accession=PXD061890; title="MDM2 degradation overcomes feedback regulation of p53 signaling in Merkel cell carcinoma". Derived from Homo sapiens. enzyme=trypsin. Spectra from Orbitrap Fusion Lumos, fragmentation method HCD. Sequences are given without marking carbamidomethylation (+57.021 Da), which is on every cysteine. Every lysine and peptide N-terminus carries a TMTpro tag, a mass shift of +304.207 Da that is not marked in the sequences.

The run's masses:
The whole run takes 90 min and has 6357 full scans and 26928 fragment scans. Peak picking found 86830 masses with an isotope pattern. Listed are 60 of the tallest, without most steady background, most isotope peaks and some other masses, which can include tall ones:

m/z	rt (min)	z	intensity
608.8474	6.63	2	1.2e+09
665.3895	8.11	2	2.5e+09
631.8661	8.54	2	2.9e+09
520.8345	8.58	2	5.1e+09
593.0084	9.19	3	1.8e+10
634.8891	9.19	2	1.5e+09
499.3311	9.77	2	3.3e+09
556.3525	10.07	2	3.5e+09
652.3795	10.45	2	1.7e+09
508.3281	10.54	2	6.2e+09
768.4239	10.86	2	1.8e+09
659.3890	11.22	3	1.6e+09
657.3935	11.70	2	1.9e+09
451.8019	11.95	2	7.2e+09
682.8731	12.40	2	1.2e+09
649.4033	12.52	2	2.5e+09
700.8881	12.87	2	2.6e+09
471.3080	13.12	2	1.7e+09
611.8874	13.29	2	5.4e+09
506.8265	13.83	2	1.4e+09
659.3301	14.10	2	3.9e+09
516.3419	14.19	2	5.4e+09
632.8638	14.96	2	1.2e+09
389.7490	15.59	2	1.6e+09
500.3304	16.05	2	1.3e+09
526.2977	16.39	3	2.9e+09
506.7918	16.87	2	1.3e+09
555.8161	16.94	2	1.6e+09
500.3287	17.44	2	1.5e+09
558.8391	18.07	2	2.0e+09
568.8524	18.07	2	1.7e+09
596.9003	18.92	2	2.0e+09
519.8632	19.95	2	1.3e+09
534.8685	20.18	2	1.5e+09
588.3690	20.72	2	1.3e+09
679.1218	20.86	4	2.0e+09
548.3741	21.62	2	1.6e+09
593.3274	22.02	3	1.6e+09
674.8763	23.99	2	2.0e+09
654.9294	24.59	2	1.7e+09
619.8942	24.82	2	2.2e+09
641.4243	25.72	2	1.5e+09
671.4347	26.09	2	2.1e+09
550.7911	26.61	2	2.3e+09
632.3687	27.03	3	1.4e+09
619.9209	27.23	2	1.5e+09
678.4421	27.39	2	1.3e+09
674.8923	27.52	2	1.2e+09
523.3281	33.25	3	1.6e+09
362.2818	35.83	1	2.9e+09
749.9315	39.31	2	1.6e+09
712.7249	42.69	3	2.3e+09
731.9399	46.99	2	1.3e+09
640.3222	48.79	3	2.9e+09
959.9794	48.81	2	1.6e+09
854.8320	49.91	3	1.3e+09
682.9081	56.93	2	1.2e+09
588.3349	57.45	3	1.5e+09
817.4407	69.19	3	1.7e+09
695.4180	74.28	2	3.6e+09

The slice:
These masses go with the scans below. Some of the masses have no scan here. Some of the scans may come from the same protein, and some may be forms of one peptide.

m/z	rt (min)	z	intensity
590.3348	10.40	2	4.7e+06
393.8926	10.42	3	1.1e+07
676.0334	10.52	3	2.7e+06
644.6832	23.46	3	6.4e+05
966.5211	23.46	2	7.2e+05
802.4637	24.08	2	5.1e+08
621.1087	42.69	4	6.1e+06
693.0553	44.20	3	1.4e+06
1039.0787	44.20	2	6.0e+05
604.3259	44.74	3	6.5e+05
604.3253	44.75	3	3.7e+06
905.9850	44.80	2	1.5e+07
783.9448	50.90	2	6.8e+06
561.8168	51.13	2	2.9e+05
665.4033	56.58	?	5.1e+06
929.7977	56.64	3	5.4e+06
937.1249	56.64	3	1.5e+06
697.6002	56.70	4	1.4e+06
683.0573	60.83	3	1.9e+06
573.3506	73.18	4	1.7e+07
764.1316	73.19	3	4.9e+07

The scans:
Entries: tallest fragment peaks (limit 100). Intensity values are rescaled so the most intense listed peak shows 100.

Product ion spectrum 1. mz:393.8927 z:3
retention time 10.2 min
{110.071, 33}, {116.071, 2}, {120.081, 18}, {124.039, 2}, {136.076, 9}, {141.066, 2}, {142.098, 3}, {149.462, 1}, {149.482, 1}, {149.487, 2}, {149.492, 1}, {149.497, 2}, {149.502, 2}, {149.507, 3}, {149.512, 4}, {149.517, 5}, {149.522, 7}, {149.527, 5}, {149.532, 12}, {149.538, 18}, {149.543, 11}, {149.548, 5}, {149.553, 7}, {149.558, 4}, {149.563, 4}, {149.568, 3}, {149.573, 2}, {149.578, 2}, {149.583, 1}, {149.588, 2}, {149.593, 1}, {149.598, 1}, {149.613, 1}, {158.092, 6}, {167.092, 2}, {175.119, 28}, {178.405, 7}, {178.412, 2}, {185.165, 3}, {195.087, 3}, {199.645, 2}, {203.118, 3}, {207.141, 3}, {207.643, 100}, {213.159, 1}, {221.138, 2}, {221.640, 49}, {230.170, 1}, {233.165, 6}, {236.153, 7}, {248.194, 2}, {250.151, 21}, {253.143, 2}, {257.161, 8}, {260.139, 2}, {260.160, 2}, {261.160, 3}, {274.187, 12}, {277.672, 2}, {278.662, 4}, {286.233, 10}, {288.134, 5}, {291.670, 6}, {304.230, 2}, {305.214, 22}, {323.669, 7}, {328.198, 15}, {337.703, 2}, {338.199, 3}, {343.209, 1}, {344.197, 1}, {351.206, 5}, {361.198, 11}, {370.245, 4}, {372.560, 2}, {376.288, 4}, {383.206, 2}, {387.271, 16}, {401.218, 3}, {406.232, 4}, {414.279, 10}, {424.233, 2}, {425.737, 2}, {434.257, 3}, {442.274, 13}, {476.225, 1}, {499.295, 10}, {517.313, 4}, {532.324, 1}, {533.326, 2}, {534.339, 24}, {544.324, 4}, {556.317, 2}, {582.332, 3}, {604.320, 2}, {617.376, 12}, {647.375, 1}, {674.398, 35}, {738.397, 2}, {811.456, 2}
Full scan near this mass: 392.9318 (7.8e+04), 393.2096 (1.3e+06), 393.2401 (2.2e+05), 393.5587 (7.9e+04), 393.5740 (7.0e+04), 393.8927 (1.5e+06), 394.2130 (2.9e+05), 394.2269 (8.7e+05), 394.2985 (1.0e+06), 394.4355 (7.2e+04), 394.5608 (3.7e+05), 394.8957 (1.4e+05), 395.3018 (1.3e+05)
Matches:
- HGM(+15.99)FLVR (0.99)
Fragment ions: b1²⁺ = 221.64; y6-CH4SO = 674.40; H immonium = 110.07; y1 = 175.12; y4 = 534.34; intact tag = 305.21; b2²⁺ = 250.15; F immonium = 120.08; y3 = 387.27; b1 = 442.27; y5-CH4SO = 617.38; y2 = 274.19; a1 = 414.28; b2 = 499.30; y2-NH3 = 257.16; b3²⁺ = 323.67; y1-NH3 = 158.09; y3-NH3 = 370.25; y4-NH3 = 517.31; b3-CH4SO = 582.33; precursor-CH4SO³⁺ = 372.56; y6 = 738.40

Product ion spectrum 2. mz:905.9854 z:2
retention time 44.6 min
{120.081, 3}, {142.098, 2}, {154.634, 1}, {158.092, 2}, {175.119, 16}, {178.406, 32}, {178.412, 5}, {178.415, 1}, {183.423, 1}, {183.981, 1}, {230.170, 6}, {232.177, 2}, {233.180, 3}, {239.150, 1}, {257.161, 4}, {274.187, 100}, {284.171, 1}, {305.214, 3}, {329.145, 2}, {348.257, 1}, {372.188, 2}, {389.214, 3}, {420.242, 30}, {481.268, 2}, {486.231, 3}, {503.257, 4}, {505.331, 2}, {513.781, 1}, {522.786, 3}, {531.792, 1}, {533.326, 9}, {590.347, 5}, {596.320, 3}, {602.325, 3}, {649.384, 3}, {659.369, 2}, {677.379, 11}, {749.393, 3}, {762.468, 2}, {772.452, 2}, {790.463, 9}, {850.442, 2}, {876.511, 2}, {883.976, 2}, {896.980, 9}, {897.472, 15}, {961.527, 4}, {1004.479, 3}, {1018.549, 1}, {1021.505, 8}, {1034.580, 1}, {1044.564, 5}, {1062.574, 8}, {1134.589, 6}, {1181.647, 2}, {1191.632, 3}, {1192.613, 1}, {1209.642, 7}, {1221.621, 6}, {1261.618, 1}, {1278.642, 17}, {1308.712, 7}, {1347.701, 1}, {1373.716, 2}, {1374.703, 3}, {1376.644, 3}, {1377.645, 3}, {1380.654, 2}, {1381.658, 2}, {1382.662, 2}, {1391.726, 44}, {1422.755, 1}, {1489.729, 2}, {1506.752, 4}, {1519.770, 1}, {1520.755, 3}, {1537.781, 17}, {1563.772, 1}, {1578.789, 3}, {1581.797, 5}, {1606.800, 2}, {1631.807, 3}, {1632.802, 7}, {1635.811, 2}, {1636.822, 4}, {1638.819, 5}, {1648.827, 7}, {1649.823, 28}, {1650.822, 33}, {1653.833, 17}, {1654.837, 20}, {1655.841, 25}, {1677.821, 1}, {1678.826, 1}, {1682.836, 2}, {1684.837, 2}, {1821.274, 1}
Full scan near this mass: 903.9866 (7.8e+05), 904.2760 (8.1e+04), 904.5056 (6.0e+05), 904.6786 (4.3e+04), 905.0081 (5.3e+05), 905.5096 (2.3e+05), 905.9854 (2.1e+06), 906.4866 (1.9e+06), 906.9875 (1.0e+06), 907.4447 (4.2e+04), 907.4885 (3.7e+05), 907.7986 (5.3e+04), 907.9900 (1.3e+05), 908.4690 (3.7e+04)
Matches:
- DLGSLNGTFVNDVR (0.99)
Fragment ions: y2 = 274.19; y13 = 1391.73; b1 = 420.24; b12 = 1537.78; y12 = 1278.64; y1 = 175.12; precursor-NH3²⁺ = 897.47; b4 = 677.38; precursor-H2O²⁺ = 896.98; b5 = 790.46; b2 = 533.33; y9 = 1021.51; b8 = 1062.57; b9 = 1209.64; b10 = 1308.71; y10 = 1134.59; y11 = 1221.62; b3 = 590.35; b8-H2O = 1044.56; b7 = 961.53; y4 = 503.26; y2-NH3 = 257.16; y6 = 749.39; y4-NH3 = 486.23; y3 = 389.21; b12-NH3 = 1520.76; a4 = 649.38; y13-NH3 = 1374.70; y9-NH3 = 1004.48; F immonium = 120.08; b9-H2O = 1191.63; intact tag = 305.21; y5 = 602.33; y7 = 850.44; y1-NH3 = 158.09; y13-H2O = 1373.72; y3-NH3 = 372.19; a2 = 505.33; VND internal = 329.15; a5 = 762.47; b4-H2O = 659.37; b5-H2O = 772.45; a9 = 1181.65; y12-NH3 = 1261.62; a8 = 1034.58; b11 = 1422.76; b12-H2O = 1519.77; b9-NH3 = 1192.61

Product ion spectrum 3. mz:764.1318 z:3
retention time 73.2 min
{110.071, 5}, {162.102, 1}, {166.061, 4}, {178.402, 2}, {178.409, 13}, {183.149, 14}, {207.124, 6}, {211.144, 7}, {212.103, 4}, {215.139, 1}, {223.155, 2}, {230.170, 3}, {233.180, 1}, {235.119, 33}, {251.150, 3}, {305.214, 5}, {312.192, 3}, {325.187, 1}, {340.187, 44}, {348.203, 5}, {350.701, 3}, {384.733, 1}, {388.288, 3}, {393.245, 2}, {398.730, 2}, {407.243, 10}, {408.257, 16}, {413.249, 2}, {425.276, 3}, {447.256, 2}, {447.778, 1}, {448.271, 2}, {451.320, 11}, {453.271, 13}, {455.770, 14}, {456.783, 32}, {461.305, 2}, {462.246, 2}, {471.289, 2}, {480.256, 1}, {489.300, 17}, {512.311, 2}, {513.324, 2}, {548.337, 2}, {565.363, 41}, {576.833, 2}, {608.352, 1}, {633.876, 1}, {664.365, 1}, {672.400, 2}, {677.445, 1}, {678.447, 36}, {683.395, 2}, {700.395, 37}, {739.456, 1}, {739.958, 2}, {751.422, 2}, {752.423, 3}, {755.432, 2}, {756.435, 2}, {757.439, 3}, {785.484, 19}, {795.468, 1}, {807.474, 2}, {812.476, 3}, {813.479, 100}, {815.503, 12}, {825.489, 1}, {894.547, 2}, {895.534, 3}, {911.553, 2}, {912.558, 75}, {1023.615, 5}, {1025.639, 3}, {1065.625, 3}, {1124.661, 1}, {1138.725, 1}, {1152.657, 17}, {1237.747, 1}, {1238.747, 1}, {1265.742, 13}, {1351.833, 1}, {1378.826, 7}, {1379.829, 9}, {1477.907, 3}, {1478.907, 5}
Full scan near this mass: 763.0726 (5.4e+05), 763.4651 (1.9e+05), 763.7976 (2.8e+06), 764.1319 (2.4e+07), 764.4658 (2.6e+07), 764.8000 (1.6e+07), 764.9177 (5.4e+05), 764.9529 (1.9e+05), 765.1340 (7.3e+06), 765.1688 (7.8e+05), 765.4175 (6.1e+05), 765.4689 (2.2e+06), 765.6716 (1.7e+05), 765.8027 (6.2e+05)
Matches:
- PSPNIPIELIPHINK (0.99)
Fragment ions: b5 = 813.48; y5 = 912.56; PIE internal = 340.19; y2 = 565.36; b4 = 700.40; y3 = 678.45; PH internal = 235.12; y5²⁺ = 456.78; a5 = 785.48; b8 = 1152.66; b2 = 489.30; y4²⁺ = 408.26; IP-CO internal = 183.15; IPIE internal = 453.27; b9 = 1265.74; y4 = 815.50; y1 = 451.32; b10+i = 1379.83; IP internal = 211.14; b10 = 1378.83; PH-CO internal = 207.12; intact tag = 305.21; H immonium = 110.07; y10+i = 1478.91; IPH internal = 348.20; b7 = 1023.62; PN internal = 212.10; y10 = 1477.91; y5-NH3 = 895.53; y6 = 1025.64; HI internal = 251.15; HI-CO internal = 223.16; b2-H2O = 471.29; PHIN internal = 462.25; y2-NH3 = 548.34; a4 = 672.40; y5-NH3²⁺ = 448.27; a2 = 461.31; y6²⁺ = 513.32; y10²⁺+i = 739.96; y7 = 1138.73; y10²⁺ = 739.46; a9+i = 1238.75; PNIPIE internal = 664.37; PNI internal = 325.19; a9 = 1237.75; a8 = 1124.66; b5-H2O = 795.47

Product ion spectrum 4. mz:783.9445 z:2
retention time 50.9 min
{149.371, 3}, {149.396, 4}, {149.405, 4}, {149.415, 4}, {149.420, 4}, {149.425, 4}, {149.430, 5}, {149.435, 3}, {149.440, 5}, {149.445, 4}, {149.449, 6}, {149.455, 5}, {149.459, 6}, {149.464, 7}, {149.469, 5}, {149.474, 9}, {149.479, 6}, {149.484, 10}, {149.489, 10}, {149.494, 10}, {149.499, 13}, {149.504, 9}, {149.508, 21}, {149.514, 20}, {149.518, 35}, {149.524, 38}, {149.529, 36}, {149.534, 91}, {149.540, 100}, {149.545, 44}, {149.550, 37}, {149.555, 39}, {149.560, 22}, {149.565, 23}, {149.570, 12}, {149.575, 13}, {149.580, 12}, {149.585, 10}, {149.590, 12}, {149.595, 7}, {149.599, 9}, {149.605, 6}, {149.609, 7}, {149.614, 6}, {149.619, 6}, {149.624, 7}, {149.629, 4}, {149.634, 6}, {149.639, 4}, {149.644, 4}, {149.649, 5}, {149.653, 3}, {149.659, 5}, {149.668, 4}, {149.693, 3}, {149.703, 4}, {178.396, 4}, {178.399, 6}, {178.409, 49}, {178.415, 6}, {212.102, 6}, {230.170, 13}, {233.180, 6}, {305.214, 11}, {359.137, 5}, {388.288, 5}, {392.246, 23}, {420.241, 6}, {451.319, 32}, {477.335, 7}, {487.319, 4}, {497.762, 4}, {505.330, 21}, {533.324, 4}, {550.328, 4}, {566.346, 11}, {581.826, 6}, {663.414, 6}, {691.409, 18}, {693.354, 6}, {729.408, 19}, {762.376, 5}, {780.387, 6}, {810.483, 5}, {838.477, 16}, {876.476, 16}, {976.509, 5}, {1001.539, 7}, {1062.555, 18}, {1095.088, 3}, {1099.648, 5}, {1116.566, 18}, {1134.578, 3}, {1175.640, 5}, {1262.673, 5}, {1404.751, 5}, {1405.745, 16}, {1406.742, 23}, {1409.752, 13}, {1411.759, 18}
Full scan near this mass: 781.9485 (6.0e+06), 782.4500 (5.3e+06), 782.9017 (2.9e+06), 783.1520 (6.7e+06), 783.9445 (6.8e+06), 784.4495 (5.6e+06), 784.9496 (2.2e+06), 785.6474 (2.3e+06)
Matches:
- SIWFYDK (0.99)
Fragment ions: y1 = 451.32; b1 = 392.25; b2 = 505.33; y3 = 729.41; b3 = 691.41; b6 = 1116.57; y5 = 1062.56; b4 = 838.48; y4 = 876.48; intact tag = 305.21; y2 = 566.35; b5 = 1001.54; a2 = 477.34; a3 = 663.41; y6 = 1175.64; a4 = 810.48; b2-H2O = 487.32

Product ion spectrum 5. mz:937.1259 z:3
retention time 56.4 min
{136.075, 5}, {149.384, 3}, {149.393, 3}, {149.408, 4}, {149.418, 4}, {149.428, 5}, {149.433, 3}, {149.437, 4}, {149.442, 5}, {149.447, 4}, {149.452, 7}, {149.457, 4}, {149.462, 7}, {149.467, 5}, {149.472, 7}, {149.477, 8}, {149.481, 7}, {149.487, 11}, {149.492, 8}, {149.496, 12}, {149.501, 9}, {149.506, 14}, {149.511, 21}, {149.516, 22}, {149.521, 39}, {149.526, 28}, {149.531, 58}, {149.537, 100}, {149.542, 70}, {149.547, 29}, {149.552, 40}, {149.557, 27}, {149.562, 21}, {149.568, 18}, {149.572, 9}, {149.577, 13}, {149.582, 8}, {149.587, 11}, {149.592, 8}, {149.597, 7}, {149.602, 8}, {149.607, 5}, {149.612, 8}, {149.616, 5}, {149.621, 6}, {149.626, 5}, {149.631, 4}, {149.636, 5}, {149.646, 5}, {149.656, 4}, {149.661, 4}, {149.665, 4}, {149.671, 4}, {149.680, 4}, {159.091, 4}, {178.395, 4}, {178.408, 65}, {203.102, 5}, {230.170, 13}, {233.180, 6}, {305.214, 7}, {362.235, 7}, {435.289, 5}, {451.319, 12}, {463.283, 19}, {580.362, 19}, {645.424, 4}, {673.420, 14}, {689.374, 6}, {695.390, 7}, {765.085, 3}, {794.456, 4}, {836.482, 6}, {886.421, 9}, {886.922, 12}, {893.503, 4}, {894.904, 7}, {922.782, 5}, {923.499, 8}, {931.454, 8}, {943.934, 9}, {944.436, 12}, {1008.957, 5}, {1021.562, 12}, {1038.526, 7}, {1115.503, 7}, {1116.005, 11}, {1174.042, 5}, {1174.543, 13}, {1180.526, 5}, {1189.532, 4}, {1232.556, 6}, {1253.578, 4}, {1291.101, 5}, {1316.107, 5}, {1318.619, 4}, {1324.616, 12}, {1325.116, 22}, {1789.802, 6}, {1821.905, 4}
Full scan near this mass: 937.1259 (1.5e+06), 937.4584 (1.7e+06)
Matches:
- GTPLYGQPSWWGDDEVDEK, carrying a sodium ion in place of a proton (+21.982 Da) at an undetermined site (0.40)
Fragment ions: b2 = 463.28; y2 = 580.36; b4 = 673.42; y17²⁺+i = 1174.54; y1 = 451.32; b7 = 1021.56; precursor-NH3³⁺ = 931.45; y5 = 923.50; b1 = 362.24; y12²⁺ = 894.90; intact tag = 305.21; y3 = 695.39; y6 = 1038.53; y8 = 1232.56; b5 = 836.48; a2 = 435.29; y17²⁺ = 1174.04; Y immonium = 136.08; W immonium = 159.09; y4 = 794.46; b6 = 893.50; a4 = 645.42

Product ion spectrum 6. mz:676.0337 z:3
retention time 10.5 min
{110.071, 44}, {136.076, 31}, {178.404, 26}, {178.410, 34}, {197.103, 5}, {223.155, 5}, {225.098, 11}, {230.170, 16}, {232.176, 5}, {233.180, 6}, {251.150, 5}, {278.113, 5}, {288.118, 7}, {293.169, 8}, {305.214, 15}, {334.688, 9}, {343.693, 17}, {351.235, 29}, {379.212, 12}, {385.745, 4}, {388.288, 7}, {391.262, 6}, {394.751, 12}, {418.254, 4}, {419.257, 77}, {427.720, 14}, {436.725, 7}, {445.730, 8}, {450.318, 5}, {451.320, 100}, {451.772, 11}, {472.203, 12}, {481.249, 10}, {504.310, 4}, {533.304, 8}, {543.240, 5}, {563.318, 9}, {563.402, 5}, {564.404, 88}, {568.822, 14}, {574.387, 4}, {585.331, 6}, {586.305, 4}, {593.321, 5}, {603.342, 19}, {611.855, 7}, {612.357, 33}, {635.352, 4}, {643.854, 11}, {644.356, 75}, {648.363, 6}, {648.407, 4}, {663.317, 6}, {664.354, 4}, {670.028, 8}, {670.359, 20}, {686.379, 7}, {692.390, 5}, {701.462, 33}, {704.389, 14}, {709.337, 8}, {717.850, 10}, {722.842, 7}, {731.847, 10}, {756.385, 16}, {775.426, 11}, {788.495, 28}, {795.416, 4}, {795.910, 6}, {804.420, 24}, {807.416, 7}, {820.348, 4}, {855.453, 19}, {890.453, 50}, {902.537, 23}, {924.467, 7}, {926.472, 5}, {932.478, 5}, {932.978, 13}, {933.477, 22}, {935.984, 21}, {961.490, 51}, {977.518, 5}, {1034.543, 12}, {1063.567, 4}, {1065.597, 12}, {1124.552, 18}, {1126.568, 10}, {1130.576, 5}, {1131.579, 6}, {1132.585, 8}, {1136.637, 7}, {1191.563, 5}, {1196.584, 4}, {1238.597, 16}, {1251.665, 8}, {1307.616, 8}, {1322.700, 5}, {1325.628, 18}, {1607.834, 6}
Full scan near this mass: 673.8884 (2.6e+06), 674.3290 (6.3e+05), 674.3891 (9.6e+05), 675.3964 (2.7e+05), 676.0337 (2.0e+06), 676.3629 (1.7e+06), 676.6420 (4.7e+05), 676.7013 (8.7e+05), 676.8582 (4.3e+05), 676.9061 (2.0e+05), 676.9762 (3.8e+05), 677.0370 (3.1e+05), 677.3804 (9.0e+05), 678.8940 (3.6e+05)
Matches:
- NPSTADAYNSHLK (0.99)
Fragment ions: y1 = 451.32; y2 = 564.40; b1 = 419.26; b7 = 961.49; b6 = 890.45; H immonium = 110.07; y3 = 701.46; Y immonium = 136.08; y3²⁺ = 351.24; y4 = 788.50; y12²⁺ = 804.42; y5 = 902.54; precursor-NH3³⁺ = 670.36; b3 = 603.34; b10 = 1325.63; b8 = 1124.55; b9 = 1238.60; intact tag = 305.21; b4 = 704.39; y7²⁺ = 568.82; PSTAD internal = 472.20; y4²⁺ = 394.75; y6 = 1065.60; b5 = 775.43; y5²⁺ = 451.77; SH internal = 225.10; b11²⁺ = 731.85; y8 = 1251.67; y6²⁺ = 533.30; precursor-H2O³⁺ = 670.03; b10-H2O = 1307.62; b11-H2O²⁺ = 722.84; b4-H2O = 686.38; TAD internal = 288.12; y7 = 1136.64; b3-H2O = 585.33; y12-NH3²⁺ = 795.91; a1 = 391.26; y12 = 1607.83; HL-CO internal = 223.16; HL internal = 251.15; y9 = 1322.70; PSTADA internal = 543.24; YN internal = 278.11; SH-CO internal = 197.10; y12-H2O²⁺ = 795.42; y4-H2O²⁺ = 385.75

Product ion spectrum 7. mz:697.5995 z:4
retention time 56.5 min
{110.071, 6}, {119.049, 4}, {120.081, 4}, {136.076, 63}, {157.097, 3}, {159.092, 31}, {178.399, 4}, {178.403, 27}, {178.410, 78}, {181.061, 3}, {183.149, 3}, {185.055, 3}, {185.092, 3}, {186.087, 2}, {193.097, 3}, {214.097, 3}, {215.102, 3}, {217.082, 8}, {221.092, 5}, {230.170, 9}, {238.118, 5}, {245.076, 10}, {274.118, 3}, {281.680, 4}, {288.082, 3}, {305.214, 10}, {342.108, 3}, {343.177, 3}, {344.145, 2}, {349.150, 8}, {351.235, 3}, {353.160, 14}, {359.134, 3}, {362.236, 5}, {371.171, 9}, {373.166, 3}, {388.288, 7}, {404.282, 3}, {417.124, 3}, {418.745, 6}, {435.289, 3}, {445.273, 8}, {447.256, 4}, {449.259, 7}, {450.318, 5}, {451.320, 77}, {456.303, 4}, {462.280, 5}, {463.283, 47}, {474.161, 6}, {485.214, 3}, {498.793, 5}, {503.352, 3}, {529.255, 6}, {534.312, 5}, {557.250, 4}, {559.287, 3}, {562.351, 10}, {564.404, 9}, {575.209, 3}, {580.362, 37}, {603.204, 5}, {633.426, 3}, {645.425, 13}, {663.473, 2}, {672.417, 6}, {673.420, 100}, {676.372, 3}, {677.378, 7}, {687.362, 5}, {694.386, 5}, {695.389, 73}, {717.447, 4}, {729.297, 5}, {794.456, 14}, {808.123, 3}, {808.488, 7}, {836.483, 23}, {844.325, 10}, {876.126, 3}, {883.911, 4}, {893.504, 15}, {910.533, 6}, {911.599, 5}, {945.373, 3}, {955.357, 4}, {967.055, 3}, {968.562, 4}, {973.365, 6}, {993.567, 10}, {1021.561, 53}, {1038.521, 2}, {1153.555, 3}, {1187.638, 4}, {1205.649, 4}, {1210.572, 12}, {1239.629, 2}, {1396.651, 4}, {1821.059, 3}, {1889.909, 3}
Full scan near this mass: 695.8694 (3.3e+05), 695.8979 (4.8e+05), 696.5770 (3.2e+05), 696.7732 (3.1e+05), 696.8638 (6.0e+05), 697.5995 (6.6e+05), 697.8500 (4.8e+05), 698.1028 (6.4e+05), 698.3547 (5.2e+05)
Matches:
- GTPLYGQPSWWGDDEVDEK (0.99)
Fragment ions: b4 = 673.42; y1 = 451.32; y3 = 695.39; Y immonium = 136.08; b7 = 1021.56; b2 = 463.28; y2 = 580.36; W immonium = 159.09; b5 = 836.48; b6 = 893.50; y4 = 794.46; PSW-H2O internal = 353.16; a4 = 645.43; y8 = 1210.57; DE internal = 245.08; intact tag = 305.21; a7 = 993.57; y2-H2O = 562.35; PSW internal = 371.17; DE-CO internal = 217.08; YGQ internal = 349.15; b2-H2O = 445.27; y3-H2O = 677.38; a5 = 808.49; WGDD internal = 474.16; PSWWGD internal = 729.30; YG internal = 221.09; b1 = 362.24; y2-H2O²⁺ = 281.68; PSWW internal = 557.25; b9-H2O = 1187.64; b9 = 1205.65; y9 = 1396.65; y12²⁺ = 883.91; GDDE internal = 417.12; PS-CO internal = 157.10; VD internal = 215.10; GDD internal = 288.08; PS internal = 185.09; y7 = 1153.56; SW internal = 274.12; WGD internal = 359.13; WW internal = 373.17; a2 = 435.29; PLYGQ internal = 559.29; YG-CO internal = 193.10; GQ internal = 186.09; DEV internal = 344.15; y6 = 1038.52

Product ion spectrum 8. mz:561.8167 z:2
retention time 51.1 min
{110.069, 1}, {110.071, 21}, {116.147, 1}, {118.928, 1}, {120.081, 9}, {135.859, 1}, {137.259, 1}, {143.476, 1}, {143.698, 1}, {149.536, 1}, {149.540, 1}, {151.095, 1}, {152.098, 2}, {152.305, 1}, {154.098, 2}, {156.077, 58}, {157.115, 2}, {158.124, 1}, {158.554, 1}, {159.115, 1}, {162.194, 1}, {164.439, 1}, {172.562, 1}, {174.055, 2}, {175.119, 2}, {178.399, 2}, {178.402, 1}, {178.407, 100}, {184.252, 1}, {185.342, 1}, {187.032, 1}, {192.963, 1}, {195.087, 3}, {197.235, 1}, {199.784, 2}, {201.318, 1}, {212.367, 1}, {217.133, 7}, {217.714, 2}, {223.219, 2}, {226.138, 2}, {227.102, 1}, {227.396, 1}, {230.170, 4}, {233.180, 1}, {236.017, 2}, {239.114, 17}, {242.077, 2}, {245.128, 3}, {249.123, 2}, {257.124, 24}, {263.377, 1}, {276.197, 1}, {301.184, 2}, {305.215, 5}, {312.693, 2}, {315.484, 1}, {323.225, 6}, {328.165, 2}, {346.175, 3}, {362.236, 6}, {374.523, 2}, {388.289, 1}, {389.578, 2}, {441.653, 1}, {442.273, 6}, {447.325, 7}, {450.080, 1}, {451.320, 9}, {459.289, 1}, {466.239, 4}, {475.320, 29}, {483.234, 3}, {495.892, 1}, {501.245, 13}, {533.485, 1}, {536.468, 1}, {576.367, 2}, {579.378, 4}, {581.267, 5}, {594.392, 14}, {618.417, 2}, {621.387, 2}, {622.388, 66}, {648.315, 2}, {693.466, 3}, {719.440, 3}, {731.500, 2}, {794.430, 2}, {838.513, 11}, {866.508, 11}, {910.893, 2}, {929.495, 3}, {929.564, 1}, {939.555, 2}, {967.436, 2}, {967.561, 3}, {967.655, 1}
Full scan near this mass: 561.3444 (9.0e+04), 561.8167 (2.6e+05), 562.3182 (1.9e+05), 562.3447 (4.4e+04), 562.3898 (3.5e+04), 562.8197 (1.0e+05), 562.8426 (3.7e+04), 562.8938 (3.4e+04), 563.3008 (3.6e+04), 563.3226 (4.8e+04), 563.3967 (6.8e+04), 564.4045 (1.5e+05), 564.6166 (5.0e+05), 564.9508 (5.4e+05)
Matches:
- GLFPFTH (0.95)
Fragment ions: b3 = 622.39; y1 = 156.08; b2 = 475.32; y2 = 257.12; H immonium = 110.07; y2-H2O = 239.11; a3 = 594.39; y4 = 501.25; b5 = 866.51; a5 = 838.51; F immonium = 120.08; a2 = 447.33; FP-CO internal = 217.13; b1 = 362.24; intact tag = 305.22; PFT internal = 346.18; y4-H2O = 483.23; b4 = 719.44; FP internal = 245.13; b6 = 967.56; PFT-H2O internal = 328.17; FT internal = 249.12; y5 = 648.32

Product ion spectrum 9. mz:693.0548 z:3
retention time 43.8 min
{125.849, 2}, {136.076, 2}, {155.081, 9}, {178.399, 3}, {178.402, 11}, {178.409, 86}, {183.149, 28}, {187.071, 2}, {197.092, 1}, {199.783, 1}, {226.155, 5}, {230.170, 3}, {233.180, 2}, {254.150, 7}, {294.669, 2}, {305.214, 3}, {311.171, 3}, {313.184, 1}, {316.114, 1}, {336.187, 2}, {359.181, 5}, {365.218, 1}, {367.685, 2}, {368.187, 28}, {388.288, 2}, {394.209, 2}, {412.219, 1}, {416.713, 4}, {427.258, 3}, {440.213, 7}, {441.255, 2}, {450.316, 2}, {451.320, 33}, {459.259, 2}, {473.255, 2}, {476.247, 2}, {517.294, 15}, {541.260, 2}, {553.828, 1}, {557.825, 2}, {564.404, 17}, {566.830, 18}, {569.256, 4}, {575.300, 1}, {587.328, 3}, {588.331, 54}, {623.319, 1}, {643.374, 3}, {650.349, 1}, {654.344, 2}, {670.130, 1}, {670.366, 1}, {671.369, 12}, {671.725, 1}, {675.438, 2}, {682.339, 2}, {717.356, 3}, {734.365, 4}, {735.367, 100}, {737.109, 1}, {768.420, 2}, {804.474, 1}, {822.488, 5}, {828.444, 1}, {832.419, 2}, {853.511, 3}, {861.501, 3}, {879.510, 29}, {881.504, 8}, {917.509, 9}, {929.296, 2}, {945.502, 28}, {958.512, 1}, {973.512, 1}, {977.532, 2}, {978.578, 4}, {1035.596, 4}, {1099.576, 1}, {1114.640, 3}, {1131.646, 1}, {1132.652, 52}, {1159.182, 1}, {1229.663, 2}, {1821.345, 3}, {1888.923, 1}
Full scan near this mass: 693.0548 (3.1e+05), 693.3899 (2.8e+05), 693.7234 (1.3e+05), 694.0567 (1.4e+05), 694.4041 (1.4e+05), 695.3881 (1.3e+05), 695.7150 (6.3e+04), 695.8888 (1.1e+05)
Matches:
- PDAM(+15.99)PLPGVGEELK (0.99)
Fragment ions: b4 = 735.37; b3 = 588.33; y8 = 1132.65; y1 = 451.32; y5 = 879.51; b6 = 945.50; y8²⁺ = 566.83; y2 = 564.40; b2 = 517.29; b4-CH4SO = 671.37; PG internal = 155.08; a6 = 917.51; b6-CH4SO = 881.50; PGVGE internal = 440.21; PGV internal = 254.15; y4 = 822.49; PGVGEE internal = 569.26; y7 = 1035.60; y6 = 978.58; b4-H2O = 717.36; y8-H2O = 1114.64; y5-H2O = 861.50; intact tag = 305.21; PGVG internal = 311.17; b5 = 832.42; y3-H2O = 675.44; y8-H2O²⁺ = 557.83; b5-CH4SO = 768.42; DA internal = 187.07; GEE internal = 316.11; y4-H2O = 804.47; PLPG internal = 365.22; b8 = 1099.58; precursor-CH4SO³⁺ = 671.73

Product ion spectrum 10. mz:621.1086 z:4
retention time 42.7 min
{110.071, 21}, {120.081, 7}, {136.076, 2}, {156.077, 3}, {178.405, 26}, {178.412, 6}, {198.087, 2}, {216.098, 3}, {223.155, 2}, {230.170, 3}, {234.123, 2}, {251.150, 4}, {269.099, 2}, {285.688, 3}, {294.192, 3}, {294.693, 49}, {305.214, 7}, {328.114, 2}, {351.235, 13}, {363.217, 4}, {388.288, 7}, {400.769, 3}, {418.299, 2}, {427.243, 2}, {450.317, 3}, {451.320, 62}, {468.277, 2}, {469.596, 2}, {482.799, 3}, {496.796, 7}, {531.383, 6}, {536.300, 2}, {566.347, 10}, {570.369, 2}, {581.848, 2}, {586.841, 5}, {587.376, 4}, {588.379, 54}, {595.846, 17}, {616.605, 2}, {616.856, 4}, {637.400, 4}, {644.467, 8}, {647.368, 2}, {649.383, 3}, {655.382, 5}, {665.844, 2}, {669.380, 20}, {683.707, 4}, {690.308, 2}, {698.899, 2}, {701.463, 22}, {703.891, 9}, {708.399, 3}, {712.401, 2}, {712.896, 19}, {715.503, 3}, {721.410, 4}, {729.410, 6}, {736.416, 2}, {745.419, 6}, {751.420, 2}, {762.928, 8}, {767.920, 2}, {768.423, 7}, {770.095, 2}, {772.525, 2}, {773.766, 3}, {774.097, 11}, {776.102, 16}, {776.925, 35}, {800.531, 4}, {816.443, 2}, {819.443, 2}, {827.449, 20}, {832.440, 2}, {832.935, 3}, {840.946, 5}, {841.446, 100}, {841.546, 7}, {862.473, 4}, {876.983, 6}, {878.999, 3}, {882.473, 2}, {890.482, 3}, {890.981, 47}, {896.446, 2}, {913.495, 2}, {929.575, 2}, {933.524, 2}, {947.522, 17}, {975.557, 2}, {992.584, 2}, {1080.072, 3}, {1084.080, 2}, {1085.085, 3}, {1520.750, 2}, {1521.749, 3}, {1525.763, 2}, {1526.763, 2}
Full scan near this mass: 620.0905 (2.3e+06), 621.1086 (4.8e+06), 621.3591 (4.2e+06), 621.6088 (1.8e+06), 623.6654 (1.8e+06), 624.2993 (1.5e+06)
Matches:
- YTRPGLPTFSQEVLHK (0.99)
Fragment ions: b12²⁺ = 841.45; y1 = 451.32; y2 = 588.38; y2²⁺ = 294.69; b13²⁺ = 890.98; b11²⁺ = 776.93; y3 = 701.46; H immonium = 110.07; b9²⁺ = 669.38; b10²⁺ = 712.90; b14²⁺ = 947.52; b8²⁺ = 595.85; y3²⁺ = 351.24; b10-H2O²⁺ = 703.89; intact tag = 305.21; F immonium = 120.08; b6²⁺ = 496.80; y10²⁺ = 745.42; b8-H2O²⁺ = 586.84; b5-NH3 = 862.47; LH internal = 251.15; b3²⁺ = 363.22; y4 = 800.53; precursor-NH3⁴⁺ = 616.86; b3-NH3 = 708.40; b12-NH3²⁺ = 832.94; y4²⁺ = 400.77; y13²⁺ = 879.00; SQ internal = 216.10; b6-NH3 = 975.56; y10-H2O²⁺ = 736.42; b11-H2O²⁺ = 767.92; precursor-H2O⁴⁺ = 616.61; b12-H2O²⁺ = 832.44; y2-H2O = 570.37; b6 = 992.58; b1 = 468.28; Y immonium = 136.08; PTFSQE internal = 690.31; SQ-H2O internal = 198.09; b13-NH3²⁺ = 882.47; LH-CO internal = 223.16; y5 = 929.58

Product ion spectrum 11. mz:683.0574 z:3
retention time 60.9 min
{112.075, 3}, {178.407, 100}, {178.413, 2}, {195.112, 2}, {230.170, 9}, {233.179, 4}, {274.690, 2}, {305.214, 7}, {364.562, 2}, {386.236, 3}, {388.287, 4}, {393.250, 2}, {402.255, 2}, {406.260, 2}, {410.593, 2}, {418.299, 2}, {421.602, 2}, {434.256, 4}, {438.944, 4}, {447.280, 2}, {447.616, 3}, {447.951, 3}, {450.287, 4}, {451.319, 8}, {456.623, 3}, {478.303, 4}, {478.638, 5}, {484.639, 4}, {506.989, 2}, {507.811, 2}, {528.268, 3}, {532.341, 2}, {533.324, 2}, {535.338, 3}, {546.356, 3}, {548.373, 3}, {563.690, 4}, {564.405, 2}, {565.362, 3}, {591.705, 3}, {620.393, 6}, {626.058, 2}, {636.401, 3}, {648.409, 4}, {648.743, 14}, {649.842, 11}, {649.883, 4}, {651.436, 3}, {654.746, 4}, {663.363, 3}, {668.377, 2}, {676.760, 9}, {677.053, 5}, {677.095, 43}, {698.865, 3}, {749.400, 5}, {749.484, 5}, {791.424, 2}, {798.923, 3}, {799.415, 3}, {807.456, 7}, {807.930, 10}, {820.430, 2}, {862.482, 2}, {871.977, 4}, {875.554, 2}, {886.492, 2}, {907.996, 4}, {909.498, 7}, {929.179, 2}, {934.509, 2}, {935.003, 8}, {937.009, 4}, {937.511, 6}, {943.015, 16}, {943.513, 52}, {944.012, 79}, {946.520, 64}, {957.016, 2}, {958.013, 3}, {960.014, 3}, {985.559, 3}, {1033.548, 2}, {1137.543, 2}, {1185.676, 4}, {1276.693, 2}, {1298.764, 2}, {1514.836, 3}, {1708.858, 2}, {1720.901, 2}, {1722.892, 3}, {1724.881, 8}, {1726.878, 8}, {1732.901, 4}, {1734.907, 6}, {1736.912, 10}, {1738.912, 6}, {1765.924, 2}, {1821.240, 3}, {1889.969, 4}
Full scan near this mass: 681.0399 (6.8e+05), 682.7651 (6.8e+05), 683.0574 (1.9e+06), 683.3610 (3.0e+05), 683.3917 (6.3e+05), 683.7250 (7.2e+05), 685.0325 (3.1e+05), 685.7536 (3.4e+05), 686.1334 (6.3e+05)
Matches: none found

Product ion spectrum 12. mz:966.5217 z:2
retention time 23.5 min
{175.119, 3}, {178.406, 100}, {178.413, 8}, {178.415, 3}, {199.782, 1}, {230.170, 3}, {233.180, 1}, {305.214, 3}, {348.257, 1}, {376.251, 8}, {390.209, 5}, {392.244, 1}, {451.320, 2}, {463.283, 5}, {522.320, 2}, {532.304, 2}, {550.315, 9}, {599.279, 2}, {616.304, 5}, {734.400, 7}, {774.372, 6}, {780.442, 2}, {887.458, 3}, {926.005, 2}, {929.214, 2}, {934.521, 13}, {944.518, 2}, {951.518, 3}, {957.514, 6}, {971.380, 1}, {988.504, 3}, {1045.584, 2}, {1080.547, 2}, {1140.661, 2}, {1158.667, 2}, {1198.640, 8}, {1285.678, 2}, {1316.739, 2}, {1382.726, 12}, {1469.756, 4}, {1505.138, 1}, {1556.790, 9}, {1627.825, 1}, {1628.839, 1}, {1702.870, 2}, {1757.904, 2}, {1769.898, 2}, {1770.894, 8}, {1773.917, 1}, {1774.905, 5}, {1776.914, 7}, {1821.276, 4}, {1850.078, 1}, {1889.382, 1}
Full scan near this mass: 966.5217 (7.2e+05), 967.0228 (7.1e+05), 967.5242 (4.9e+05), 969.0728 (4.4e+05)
Matches:
- ASSPSPLTIGTPESQR (0.99)
Fragment ions: y13 = 1382.73; b3 = 550.32; y15 = 1556.79; y11 = 1198.64; b1 = 376.25; b5 = 734.40; y7 = 774.37; precursor-H2O²⁺ = 957.51; b2 = 463.28; y5 = 616.30; y3 = 390.21; y14 = 1469.76; y9 = 988.50; intact tag = 305.21; y8 = 887.46; y1 = 175.12; b3-H2O = 532.30; b11 = 1316.74; y5-NH3 = 599.28; b9 = 1158.67; a3 = 522.32; b9-H2O = 1140.66; b8 = 1045.58; y12 = 1285.68; a1 = 348.26

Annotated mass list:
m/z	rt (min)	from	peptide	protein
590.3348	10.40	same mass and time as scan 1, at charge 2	HGM(+15.99)FLVR	CRKL
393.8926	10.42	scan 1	HGM(+15.99)FLVR	CRKL
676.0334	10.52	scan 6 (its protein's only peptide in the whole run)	NPSTADAYNSHLK	SPATA33 (rests on one peptide)
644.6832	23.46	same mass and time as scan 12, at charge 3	ASSPSPLTIGTPESQR	DCP1A
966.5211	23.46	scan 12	ASSPSPLTIGTPESQR	DCP1A
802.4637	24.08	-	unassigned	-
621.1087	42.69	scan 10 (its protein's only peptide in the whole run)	YTRPGLPTFSQEVLHK	ZNF512 (rests on one peptide)
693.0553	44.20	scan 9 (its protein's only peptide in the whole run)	PDAM(+15.99)PLPGVGEELK	AHCYL1 (rests on one peptide)
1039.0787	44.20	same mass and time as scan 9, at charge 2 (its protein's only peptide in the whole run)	PDAM(+15.99)PLPGVGEELK	AHCYL1 (rests on one peptide)
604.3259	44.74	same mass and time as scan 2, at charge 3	DLGSLNGTFVNDVR	CEP170
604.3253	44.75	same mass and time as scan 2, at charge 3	DLGSLNGTFVNDVR	CEP170
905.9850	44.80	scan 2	DLGSLNGTFVNDVR	CEP170
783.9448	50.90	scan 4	SIWFYDK	DCP1A
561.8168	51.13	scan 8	GLFPFTH	CRKL
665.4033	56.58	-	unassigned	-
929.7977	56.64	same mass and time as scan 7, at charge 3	GTPLYGQPSWWGDDEVDEK	CEP170
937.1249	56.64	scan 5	GTPLYGQPSWWGDDEVDEK and a sodium ion in place of a proton (+21.982 Da), position not fixed by the fragments (only a guess)	CEP170, if the peptide is right
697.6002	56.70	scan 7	GTPLYGQPSWWGDDEVDEK	CEP170
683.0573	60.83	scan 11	unassigned	-
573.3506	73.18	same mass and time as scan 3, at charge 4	PSPNIPIELIPHINK	CEP170
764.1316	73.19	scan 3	PSPNIPIELIPHINK	CEP170

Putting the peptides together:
- Scans 1 and 8: 2 peptides of Crk-like protein (CRKL, P46109). These scans cover residues 33-39 and 284-290 of its 303 residues.
- Scans 2, 3 and 7: 3 peptides of Centrosomal protein of 170 kDa (CEP170, Q5SW79). These scans cover residues 59-72, 173-191 and 844-858 of its 1584 residues. Scan 5 may belong here too.
- Scans 4 and 12: 2 peptides of mRNA-decapping enzyme 1A (DCP1A, Q9NPI6). These scans cover residues 106-112 and 521-536 of its 582 residues.